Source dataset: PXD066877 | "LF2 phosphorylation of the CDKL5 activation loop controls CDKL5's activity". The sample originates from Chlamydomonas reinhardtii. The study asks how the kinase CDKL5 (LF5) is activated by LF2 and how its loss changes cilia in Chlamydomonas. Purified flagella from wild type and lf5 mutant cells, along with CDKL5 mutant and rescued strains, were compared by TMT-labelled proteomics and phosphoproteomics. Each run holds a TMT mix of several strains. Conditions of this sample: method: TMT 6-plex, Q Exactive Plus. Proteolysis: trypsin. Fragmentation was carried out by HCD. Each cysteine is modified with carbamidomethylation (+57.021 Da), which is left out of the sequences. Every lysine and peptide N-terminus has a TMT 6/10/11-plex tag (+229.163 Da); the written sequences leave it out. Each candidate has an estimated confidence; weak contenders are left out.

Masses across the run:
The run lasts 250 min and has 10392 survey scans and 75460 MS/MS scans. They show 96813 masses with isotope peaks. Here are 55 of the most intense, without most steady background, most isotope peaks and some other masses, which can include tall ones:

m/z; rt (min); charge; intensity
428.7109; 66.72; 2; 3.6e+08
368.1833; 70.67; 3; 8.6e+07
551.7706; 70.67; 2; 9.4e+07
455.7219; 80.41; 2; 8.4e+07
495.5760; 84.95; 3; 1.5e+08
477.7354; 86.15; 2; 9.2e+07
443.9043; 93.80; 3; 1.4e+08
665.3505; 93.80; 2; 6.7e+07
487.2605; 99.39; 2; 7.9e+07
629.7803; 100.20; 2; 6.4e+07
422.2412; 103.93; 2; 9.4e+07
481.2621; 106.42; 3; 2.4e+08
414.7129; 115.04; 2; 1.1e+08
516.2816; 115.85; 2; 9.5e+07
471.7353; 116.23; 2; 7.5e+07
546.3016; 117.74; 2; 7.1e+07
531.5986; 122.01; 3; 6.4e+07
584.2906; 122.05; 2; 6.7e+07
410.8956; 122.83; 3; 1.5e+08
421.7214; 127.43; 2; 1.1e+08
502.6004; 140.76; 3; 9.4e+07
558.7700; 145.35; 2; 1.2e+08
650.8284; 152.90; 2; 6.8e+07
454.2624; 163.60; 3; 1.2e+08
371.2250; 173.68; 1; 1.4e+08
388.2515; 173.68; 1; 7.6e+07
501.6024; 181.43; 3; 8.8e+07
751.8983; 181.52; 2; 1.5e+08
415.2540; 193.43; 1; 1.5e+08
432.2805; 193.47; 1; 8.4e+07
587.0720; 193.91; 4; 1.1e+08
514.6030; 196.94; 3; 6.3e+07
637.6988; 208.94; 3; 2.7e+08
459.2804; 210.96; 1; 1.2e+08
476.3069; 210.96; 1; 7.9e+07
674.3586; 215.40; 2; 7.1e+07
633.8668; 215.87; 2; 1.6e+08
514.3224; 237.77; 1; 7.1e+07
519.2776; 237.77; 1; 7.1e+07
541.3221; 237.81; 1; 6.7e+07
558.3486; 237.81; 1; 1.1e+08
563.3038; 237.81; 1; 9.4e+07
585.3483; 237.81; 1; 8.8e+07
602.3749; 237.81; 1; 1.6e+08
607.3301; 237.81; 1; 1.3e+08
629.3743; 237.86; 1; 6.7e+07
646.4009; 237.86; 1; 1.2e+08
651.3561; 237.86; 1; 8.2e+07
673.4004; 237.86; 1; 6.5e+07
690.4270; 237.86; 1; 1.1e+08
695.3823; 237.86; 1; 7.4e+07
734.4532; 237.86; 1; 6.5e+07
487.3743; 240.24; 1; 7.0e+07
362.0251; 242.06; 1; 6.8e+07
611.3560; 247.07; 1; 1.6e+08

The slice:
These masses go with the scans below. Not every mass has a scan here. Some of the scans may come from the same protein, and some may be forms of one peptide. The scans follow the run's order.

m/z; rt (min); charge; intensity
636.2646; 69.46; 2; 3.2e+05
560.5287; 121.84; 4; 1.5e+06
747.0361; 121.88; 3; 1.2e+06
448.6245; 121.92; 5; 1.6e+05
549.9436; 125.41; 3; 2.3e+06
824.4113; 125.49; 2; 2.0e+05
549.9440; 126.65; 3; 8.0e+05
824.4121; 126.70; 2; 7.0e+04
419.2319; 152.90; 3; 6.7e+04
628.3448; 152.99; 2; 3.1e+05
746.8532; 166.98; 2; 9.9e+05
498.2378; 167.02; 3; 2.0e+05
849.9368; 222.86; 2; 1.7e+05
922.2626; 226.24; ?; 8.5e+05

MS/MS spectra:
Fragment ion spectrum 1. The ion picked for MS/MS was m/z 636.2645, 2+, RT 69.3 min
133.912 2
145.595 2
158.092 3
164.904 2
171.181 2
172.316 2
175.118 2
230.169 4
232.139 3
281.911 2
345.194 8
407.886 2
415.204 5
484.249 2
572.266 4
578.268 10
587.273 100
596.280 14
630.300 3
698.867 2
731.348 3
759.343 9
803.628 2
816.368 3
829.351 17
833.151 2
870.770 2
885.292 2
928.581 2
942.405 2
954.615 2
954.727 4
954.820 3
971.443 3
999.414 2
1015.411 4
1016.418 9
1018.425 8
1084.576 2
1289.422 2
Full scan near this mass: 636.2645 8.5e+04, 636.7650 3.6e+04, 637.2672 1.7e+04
Top candidate: DGGGGGEGGS[+79.9663]GR
ID confidence: confident
Runners-up: none
Peak labels: 175.118 [y1] | 232.139 [y2] | 345.194 [b1] | 630.300 [b6] | 759.343 [b7] | 816.368 [b8] | 158.092 [y1-NH3] | 415.204 [y5-H3PO4] | 829.351 [y11-H3PO4] | 942.405 [b10-H3PO4] | 731.348 [a7] | 587.273 [precursor-H3PO4 2+] | 230.169 [whole tag]

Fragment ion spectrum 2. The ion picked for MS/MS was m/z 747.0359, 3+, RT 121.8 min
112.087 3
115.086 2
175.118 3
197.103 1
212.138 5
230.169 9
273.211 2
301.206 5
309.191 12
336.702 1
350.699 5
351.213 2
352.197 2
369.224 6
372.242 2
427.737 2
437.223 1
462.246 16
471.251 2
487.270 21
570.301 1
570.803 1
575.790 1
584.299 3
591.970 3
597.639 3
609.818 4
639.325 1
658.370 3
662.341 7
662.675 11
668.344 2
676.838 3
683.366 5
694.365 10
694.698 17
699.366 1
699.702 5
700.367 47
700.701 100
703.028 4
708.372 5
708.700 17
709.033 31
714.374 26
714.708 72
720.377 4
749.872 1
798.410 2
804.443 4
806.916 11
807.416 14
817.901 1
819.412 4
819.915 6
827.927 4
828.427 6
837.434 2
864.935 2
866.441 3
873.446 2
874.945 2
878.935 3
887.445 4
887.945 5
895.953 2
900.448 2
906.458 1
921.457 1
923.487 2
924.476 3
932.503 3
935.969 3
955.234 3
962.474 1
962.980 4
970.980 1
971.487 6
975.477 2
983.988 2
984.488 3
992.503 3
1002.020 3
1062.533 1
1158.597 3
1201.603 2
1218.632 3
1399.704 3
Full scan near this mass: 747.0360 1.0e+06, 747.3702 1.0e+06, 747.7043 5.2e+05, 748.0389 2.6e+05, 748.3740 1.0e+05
Top candidate: AADGRPGS[+79.9663]PEQGPQGRPPR
ID confidence: confident
Runners-up: none
Peak labels: 175.118 [y1] | 369.224 [y3] | 1218.632 [y11] | 609.818 [y11 2+] | 301.206 [b1] | 372.242 [b2] | 487.270 [b3] | 350.699 [b5 2+] | 427.737 [b7 2+] | 351.213 [y3-H2O] | 352.197 [y3-NH3] | 1201.603 [y11-NH3] | 827.927 [y16-H3PO4 2+] | 683.366 [b5-NH3] | 837.434 [b7-NH3] | 923.487 [b8-H3PO4] | 462.246 [b8-H3PO4 2+] | 639.325 [b11-H3PO4 2+] | 273.211 [a1] | 714.374 [precursor-H3PO4 3+] | 112.087 [imm(R-NH3)] | 230.169 [whole tag] | 828.427 [y16-H3PO4 2+ isotope]

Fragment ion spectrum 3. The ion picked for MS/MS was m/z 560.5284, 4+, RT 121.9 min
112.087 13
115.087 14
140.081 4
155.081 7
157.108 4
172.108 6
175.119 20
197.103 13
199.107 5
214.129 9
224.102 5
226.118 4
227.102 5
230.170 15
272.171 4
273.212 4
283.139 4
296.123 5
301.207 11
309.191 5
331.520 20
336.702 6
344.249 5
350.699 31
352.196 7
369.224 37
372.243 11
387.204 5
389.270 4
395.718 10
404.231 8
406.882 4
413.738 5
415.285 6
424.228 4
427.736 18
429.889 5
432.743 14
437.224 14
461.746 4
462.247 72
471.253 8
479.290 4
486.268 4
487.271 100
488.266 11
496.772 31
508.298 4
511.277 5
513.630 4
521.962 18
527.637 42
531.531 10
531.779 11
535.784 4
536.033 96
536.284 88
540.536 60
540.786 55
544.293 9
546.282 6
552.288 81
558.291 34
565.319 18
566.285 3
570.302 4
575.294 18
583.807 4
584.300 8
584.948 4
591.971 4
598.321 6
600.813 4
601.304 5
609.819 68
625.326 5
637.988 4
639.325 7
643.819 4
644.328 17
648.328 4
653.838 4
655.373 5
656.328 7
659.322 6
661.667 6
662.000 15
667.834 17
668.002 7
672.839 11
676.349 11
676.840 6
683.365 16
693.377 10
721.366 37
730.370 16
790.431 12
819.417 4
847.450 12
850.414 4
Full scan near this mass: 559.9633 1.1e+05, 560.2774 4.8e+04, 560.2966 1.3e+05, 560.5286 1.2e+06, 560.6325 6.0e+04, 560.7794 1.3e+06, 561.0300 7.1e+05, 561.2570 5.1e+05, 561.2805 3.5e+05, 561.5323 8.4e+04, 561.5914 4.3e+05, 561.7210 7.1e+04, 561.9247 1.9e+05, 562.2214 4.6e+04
Same neutral mass as scan 2, in a different charge state and at about the same time. The peaks in common include scan 2's b1, b2, b3, b5 2+, b7 2+, y1, y3 and y11 2+.
Top candidate: AADGRPGS[+79.9663]PEQGPQGRPPR
ID confidence: confident
Runners-up: none
Peak labels: 175.119 [y1] | 272.171 [y2] | 369.224 [y3] | 404.231 [y7 2+] | 432.743 [y8 2+] | 496.772 [y9 2+] | 331.520 [y9 3+] | 609.819 [y11 2+] | 406.882 [y11 3+] | 584.948 [y16 3+] | 301.207 [b1] | 372.243 [b2] | 487.271 [b3] | 544.293 [b4] | 350.699 [b5 2+] | 427.736 [b7 2+] | 157.108 [y1-H2O] | 352.196 [y3-NH3] | 508.298 [y4-NH3] | 565.319 [y5-NH3] | 693.377 [y6-NH3] | 790.431 [y7-NH3] | 395.718 [y7-NH3 2+] | 847.450 [y8-NH3] | 424.228 [y8-NH3 2+] | 552.288 [y10-H2O 2+] | 600.813 [y11-H2O 2+] | 601.304 [y11-NH3 2+] | 644.328 [y12-H3PO4 2+] | 672.839 [y13-H3PO4 2+] | 721.366 [y14-H3PO4 2+] | 683.365 [b5-NH3] | 462.247 [b8-H3PO4 2+] | 575.294 [b10-H3PO4 2+] | 639.325 [b11-H3PO4 2+] | 667.834 [b12-H3PO4 2+] | 273.212 [a1] | 344.249 [a2] | 536.033 [precursor-H3PO4 4+] | 155.081 [int(PG)] | 199.107 [int(PE-CO)] | 214.129 [int(GR)] | 226.118 [int(PQ)] | 227.102 [int(PE)] | 283.139 [int(QGP)] | 112.087 [imm(R-NH3)] | 230.170 [whole tag] | 536.284 [precursor-H3PO4 4+ isotope]

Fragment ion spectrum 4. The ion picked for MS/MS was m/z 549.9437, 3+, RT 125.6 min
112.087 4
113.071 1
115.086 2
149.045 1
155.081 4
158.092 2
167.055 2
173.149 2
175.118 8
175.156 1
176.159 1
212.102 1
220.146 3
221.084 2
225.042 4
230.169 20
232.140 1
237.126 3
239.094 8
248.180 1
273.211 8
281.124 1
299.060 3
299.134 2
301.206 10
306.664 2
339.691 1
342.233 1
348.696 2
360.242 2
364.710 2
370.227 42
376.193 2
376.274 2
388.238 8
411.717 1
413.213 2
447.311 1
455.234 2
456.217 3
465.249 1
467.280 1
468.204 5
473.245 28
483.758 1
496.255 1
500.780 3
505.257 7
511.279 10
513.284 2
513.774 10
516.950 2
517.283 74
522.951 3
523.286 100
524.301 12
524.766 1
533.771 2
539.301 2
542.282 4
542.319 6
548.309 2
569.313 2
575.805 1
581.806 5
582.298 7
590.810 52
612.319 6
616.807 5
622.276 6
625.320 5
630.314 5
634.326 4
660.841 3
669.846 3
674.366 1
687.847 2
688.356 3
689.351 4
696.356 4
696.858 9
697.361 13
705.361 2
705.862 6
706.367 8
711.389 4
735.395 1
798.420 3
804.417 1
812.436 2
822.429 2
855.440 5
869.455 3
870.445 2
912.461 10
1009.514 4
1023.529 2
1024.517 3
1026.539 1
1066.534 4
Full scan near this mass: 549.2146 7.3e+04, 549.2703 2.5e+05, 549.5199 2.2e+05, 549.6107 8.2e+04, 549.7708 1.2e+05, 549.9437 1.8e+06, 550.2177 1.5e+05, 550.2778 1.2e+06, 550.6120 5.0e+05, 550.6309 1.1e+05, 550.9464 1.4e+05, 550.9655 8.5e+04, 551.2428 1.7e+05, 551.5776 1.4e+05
Top candidate: AS[+79.9663]PGPGGSVRPGSGR
ID confidence: confident
Runners-up: none
Peak labels: 175.118 [y1] | 232.140 [y2] | 376.193 [y4] | 473.245 [y5] | 237.126 [y5 2+] | 364.710 [y7 2+] | 465.249 [y10 2+] | 1026.539 [y11] | 513.774 [y11 2+] | 542.282 [y12 2+] | 590.810 [y13 2+] | 301.206 [b1] | 468.204 [b2] | 622.276 [b4] | 158.092 [y1-NH3] | 455.234 [y5-H2O] | 456.217 [y5-NH3] | 612.319 [y6-NH3] | 306.664 [y6-NH3 2+] | 711.389 [y7-NH3] | 798.420 [y8-NH3] | 855.440 [y9-NH3] | 912.461 [y10-NH3] | 1009.514 [y11-NH3] | 505.257 [y11-NH3 2+] | 1066.534 [y12-NH3] | 533.771 [y12-NH3 2+] | 581.806 [y13-H2O 2+] | 582.298 [y13-NH3 2+] | 625.320 [y14-H3PO4 2+] | 370.227 [b2-H3PO4] | 467.280 [b3-H3PO4] | 524.301 [b4-H3PO4] | 735.395 [b7-H3PO4] | 822.429 [b8-H3PO4] | 539.301 [b10-H3PO4 2+] | 273.211 [a1] | 517.283 [precursor-H3PO4 3+] | 155.081 [int(PG)] | 212.102 [int(GPG)] | 299.134 [int(PGGS)] | 112.087 [imm(R-NH3)] | 230.169 [whole tag]

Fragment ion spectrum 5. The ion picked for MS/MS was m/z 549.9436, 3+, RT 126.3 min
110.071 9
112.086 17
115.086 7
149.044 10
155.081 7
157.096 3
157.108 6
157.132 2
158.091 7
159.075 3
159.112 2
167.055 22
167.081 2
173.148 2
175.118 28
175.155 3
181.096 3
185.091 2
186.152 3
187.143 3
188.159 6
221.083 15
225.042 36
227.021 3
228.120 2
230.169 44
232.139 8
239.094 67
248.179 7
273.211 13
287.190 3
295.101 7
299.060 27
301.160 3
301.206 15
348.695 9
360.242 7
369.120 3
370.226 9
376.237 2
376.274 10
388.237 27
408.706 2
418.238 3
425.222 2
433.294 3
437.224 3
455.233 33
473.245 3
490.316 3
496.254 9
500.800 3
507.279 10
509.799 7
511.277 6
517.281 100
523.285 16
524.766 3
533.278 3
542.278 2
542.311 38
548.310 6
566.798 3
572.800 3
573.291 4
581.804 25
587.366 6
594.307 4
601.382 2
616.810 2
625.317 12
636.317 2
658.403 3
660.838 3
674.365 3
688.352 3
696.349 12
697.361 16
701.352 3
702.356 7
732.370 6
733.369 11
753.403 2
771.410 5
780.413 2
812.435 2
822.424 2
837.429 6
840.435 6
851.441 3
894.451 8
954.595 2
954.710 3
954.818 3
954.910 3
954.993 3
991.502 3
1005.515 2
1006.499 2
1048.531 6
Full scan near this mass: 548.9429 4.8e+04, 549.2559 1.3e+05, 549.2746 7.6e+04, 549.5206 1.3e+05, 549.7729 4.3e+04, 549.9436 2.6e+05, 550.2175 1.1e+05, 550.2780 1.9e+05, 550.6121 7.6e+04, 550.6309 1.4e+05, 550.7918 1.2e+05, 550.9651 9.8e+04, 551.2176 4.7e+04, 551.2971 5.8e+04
The same precursor as scan 4. A modification may sit on another residue here, which would move the fragments between the two sites. Recurring here: scan 4's b1, y1 and y2.
Top candidate: ASPGPGGSVRPGS[+79.9663]GR
ID confidence: confident
Runners-up: none
Peak labels: 175.118 [y1] | 232.139 [y2] | 301.206 [b1] | 388.237 [b2] | 542.311 [b4] | 753.403 [b7] | 840.435 [b8] | 548.310 [b10 2+] | 157.108 [y1-H2O] | 158.091 [y1-NH3] | 301.160 [y3-H3PO4] | 455.233 [y5-H3PO4] | 228.120 [y5-H3PO4 2+] | 533.278 [y12-H3PO4 2+] | 581.804 [y13-H3PO4 2+] | 625.317 [y14-H3PO4 2+] | 370.226 [b2-H2O] | 822.424 [b8-H2O] | 273.211 [a1] | 360.242 [a2] | 517.281 [precursor-H3PO4 3+] | 112.086 [imm(R-NH3)] | 230.169 [whole tag]

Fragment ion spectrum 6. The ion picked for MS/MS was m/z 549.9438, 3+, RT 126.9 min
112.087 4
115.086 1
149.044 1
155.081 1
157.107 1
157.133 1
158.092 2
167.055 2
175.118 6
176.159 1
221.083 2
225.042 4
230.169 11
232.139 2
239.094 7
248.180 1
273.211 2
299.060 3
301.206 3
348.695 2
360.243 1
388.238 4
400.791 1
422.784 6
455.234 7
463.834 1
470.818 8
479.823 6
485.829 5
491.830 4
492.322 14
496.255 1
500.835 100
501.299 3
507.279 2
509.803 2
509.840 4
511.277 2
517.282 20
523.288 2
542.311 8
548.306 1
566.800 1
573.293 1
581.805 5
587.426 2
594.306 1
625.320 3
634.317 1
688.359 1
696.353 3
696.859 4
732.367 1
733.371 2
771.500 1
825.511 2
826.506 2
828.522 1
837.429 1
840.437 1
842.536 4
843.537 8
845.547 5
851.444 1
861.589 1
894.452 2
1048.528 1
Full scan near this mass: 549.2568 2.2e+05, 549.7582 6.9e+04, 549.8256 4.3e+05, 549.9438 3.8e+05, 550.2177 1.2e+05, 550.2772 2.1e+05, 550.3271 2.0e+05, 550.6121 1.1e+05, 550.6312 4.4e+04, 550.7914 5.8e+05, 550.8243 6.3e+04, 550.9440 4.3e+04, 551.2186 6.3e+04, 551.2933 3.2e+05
Same precursor as scan 4. A modification may sit on another residue here, which would move the fragments between the two sites. The peaks in common include that scan's b1, y1 and y2.
Top candidate: ASPGPGGSVRPGS[+79.9663]GR
ID confidence: confident
Runners-up: none
Peak labels: 175.118 [y1] | 232.139 [y2] | 301.206 [b1] | 388.238 [b2] | 542.311 [b4] | 840.437 [b8] | 548.306 [b10 2+] | 157.107 [y1-H2O] | 158.092 [y1-NH3] | 455.234 [y5-H3PO4] | 581.805 [y13-H3PO4 2+] | 625.320 [y14-H3PO4 2+] | 688.359 [b14-H3PO4 2+] | 273.211 [a1] | 360.243 [a2] | 517.282 [precursor-H3PO4 3+] | 112.087 [imm(R-NH3)] | 230.169 [whole tag]

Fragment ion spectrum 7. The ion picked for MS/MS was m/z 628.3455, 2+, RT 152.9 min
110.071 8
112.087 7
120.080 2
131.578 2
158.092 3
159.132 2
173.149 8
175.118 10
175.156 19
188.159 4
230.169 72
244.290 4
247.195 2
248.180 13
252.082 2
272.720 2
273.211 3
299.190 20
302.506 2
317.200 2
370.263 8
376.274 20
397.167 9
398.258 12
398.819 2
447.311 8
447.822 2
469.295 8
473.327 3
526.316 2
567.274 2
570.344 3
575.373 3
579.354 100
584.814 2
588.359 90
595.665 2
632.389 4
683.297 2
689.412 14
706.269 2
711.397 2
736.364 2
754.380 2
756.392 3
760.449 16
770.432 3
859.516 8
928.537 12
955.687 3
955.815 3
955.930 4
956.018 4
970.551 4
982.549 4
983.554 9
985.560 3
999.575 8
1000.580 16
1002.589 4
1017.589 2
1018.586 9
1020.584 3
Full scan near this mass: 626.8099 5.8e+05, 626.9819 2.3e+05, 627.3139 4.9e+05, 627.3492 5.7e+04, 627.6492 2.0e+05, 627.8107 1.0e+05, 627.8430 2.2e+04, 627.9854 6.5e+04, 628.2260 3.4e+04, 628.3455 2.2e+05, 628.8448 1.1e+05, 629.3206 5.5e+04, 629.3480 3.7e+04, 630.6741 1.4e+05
Top candidate: S[+79.9663]VAGGGAAK
ID confidence: confident
Runners-up: none
Peak labels: 376.274 [y1] | 447.311 [y2] | 575.373 [y4] | 632.389 [y5] | 689.412 [y6] | 760.449 [y7] | 859.516 [y8] | 397.167 [b1] | 567.274 [b3] | 398.258 [b2-H3PO4] | 469.295 [b3-H3PO4] | 526.316 [b4-H3PO4] | 711.397 [b7-H3PO4] | 579.354 [precursor-H3PO4 2+] | 230.169 [whole tag]

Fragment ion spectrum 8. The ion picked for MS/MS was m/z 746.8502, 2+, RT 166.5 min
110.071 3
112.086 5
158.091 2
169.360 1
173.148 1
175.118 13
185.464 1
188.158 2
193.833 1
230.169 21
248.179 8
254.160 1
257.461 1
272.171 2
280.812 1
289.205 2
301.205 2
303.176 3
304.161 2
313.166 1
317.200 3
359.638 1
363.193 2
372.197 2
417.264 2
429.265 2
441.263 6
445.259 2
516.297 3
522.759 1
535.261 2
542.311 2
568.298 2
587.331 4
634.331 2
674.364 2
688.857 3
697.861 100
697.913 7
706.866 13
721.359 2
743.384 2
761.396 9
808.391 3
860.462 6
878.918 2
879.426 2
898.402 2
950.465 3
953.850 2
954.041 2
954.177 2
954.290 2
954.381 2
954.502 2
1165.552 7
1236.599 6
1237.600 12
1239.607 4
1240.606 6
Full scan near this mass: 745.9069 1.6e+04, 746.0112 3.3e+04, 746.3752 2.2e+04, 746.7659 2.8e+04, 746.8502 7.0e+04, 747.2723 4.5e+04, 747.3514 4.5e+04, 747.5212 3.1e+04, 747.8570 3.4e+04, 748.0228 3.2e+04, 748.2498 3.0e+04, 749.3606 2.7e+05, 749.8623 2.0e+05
Top candidate: SQAASSVYS[+79.9663]AGR
ID confidence: confident
Runners-up: none
Peak labels: 175.118 [y1] | 303.176 [y3] | 317.200 [b1] | 445.259 [b2] | 516.297 [b3] | 587.331 [b4] | 674.364 [b5] | 761.396 [b6] | 860.462 [b7] | 158.091 [y1-NH3] | 372.197 [y4-H3PO4] | 535.261 [y5-H3PO4] | 634.331 [y6-H3PO4] | 721.359 [y7-H3PO4] | 808.391 [y8-H3PO4] | 879.426 [y9-H3PO4] | 950.465 [y10-H3PO4] | 743.384 [b6-H2O] | 289.205 [a1] | 417.264 [a2] | 697.861 [precursor-H3PO4 2+] | 112.086 [imm(R-NH3)] | 230.169 [whole tag]

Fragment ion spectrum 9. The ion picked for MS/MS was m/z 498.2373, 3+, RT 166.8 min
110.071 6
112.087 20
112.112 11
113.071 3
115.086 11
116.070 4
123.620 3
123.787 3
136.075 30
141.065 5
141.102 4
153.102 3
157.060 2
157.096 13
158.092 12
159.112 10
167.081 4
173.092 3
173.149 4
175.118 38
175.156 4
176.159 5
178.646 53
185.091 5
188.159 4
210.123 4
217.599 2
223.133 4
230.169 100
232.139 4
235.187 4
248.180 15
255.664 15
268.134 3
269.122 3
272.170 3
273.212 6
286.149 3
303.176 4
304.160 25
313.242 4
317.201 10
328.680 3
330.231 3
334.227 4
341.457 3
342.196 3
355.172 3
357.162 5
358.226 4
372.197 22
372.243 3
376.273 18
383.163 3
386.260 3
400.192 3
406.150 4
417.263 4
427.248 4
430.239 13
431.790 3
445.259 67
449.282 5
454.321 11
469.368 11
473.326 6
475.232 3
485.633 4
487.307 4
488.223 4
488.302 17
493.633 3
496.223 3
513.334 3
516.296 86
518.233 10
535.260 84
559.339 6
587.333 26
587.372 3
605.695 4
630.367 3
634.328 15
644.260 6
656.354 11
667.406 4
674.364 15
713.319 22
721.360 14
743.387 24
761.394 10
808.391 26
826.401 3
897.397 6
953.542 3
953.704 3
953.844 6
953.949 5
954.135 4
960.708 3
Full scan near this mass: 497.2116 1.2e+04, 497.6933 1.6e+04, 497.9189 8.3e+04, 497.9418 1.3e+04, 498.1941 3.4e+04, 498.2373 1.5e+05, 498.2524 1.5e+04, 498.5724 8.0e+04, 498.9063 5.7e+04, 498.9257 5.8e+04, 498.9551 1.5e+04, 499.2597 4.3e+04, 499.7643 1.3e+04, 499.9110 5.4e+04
Same neutral mass as scan 8, in a different charge state and at about the same time. Shared peaks include scan 8's b1, b2, b3, b4, b5, b6, y1 and y3.
Top candidate: SQAASSVYS[+79.9663]AGR
ID confidence: confident
Runners-up: none
Peak labels: 175.118 [y1] | 232.139 [y2] | 303.176 [y3] | 317.201 [b1] | 445.259 [b2] | 516.296 [b3] | 587.333 [b4] | 674.364 [b5] | 761.394 [b6] | 158.092 [y1-NH3] | 286.149 [y3-NH3] | 372.197 [y4-H3PO4] | 535.260 [y5-H3PO4] | 268.134 [y5-H3PO4 2+] | 634.328 [y6-H3PO4] | 721.360 [y7-H3PO4] | 808.391 [y8-H3PO4] | 427.248 [b2-H2O] | 656.354 [b5-H2O] | 743.387 [b6-H2O] | 417.263 [a2] | 488.302 [a3] | 559.339 [a4] | 112.087 [imm(R-NH3)] | 136.075 [imm(Y)] | 230.169 [whole tag]

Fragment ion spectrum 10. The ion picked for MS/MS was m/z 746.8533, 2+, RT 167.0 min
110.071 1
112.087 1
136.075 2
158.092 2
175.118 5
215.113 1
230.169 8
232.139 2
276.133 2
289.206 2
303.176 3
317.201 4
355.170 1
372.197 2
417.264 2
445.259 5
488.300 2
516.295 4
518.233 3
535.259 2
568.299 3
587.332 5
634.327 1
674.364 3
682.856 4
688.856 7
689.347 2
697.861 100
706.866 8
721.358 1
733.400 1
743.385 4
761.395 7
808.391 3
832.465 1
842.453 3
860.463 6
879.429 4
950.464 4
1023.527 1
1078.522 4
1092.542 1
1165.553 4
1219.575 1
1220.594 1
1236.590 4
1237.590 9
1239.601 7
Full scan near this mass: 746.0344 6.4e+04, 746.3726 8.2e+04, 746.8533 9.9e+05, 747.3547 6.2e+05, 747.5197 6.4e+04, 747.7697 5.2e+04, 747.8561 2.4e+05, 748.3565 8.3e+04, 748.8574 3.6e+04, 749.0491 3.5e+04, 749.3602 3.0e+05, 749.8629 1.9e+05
The same neutral mass as scan 9, at another charge and at about the same time. The peaks in common include that scan's b2, b3, b4, b5, b6, y1, y2 and y3.
Top candidate: SQAASSVYS[+79.9663]AGR
ID confidence: confident
Runners-up: none
Peak labels: 175.118 [y1] | 232.139 [y2] | 303.176 [y3] | 317.201 [b1] | 445.259 [b2] | 516.295 [b3] | 587.332 [b4] | 674.364 [b5] | 761.395 [b6] | 860.463 [b7] | 1023.527 [b8] | 158.092 [y1-NH3] | 215.113 [y2-NH3] | 372.197 [y4-H3PO4] | 535.259 [y5-H3PO4] | 634.327 [y6-H3PO4] | 721.358 [y7-H3PO4] | 808.391 [y8-H3PO4] | 879.429 [y9-H3PO4] | 950.464 [y10-H3PO4] | 1078.522 [y11-H3PO4] | 743.385 [b6-H2O] | 842.453 [b7-H2O] | 1092.542 [b9-H3PO4] | 1220.594 [b11-H3PO4] | 289.206 [a1] | 417.264 [a2] | 488.300 [a3] | 733.400 [a6] | 832.465 [a7] | 697.861 [precursor-H3PO4 2+] | 112.087 [imm(R-NH3)] | 136.075 [imm(Y)] | 230.169 [whole tag]

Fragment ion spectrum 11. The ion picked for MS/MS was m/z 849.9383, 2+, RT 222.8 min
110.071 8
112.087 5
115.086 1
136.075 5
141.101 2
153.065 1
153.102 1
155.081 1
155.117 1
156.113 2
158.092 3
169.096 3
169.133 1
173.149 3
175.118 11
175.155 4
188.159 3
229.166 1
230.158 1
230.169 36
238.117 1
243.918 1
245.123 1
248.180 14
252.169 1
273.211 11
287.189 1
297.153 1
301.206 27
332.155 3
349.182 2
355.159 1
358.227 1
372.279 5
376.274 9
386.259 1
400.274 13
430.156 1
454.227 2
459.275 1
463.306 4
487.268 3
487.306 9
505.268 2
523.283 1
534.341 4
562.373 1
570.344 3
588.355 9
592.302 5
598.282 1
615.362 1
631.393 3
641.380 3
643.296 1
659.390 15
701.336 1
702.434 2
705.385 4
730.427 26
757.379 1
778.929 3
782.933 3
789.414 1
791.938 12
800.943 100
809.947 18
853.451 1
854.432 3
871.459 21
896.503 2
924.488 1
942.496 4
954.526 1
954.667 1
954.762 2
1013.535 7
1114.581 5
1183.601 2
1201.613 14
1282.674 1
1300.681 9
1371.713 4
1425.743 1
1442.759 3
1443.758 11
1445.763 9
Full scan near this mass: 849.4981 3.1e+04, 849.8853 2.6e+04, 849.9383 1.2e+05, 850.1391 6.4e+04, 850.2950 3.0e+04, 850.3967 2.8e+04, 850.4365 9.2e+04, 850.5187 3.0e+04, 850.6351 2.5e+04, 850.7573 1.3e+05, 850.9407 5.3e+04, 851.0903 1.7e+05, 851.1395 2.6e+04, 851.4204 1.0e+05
Top candidate: AVSTAAPS[+79.9663]ISGVSSR
ID confidence: confident
Runners-up: none
Peak labels: 175.118 [y1] | 349.182 [y3] | 505.268 [y5] | 592.302 [y6] | 705.385 [y7] | 301.206 [b1] | 400.274 [b2] | 487.306 [b3] | 588.355 [b4] | 659.390 [b5] | 730.427 [b6] | 158.092 [y1-NH3] | 245.123 [y2-NH3] | 332.155 [y3-NH3] | 871.459 [y9-H3PO4] | 942.496 [y10-H3PO4] | 1013.535 [y11-H3PO4] | 1114.581 [y12-H3PO4] | 1201.613 [y13-H3PO4] | 1300.681 [y14-H3PO4] | 570.344 [b4-H2O] | 641.380 [b5-H2O] | 896.503 [b8-H3PO4] | 273.211 [a1] | 372.279 [a2] | 631.393 [a5] | 702.434 [a6] | 800.943 [precursor-H3PO4 2+] | 141.101 [int(AP-CO)] | 169.096 [int(AP)] | 112.087 [imm(R-NH3)] | 230.169 [whole tag]

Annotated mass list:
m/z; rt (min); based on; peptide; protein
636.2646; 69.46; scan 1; DGGGGGEGGS[+79.9663]GR; Uncharacterized protein (A0A2K3DSM6)
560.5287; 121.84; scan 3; AADGRPGS[+79.9663]PEQGPQGRPPR; Uncharacterized protein (A0A2K3DSM6)
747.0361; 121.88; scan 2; AADGRPGS[+79.9663]PEQGPQGRPPR; Uncharacterized protein (A0A2K3DSM6)
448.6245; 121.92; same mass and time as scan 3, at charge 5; AADGRPGS[+79.9663]PEQGPQGRPPR; Uncharacterized protein (A0A2K3DSM6)
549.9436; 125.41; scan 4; AS[+79.9663]PGPGGSVRPGSGR; Uncharacterized protein (A0A2K3DSM6)
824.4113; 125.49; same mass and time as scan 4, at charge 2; AS[+79.9663]PGPGGSVRPGSGR; Uncharacterized protein (A0A2K3DSM6)
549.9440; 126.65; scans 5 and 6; ASPGPGGSVRPGS[+79.9663]GR; Uncharacterized protein (A0A2K3DSM6)
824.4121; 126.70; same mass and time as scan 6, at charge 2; ASPGPGGSVRPGS[+79.9663]GR; Uncharacterized protein (A0A2K3DSM6)
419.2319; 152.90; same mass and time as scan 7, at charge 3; S[+79.9663]VAGGGAAK; Uncharacterized protein (A0A2K3DSM6)
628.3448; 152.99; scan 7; S[+79.9663]VAGGGAAK; Uncharacterized protein (A0A2K3DSM6)
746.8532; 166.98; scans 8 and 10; SQAASSVYS[+79.9663]AGR; Uncharacterized protein (A0A2K3DSM6)
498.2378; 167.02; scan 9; SQAASSVYS[+79.9663]AGR; Uncharacterized protein (A0A2K3DSM6)
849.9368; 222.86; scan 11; AVSTAAPS[+79.9663]ISGVSSR; Uncharacterized protein (A0A2K3DSM6)
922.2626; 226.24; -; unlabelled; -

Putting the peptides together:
- Scans 1, 2, 3, 4, 5, 6, 7, 8, 9, 10 and 11: 6 peptides of Uncharacterized protein (CHLRE_05g234640v5, A0A2K3DSM6). These scans cover residues 1407-1425, 2231-2242, 2265-2285, 2763-2777 and 3161-3175 of its 3529 residues.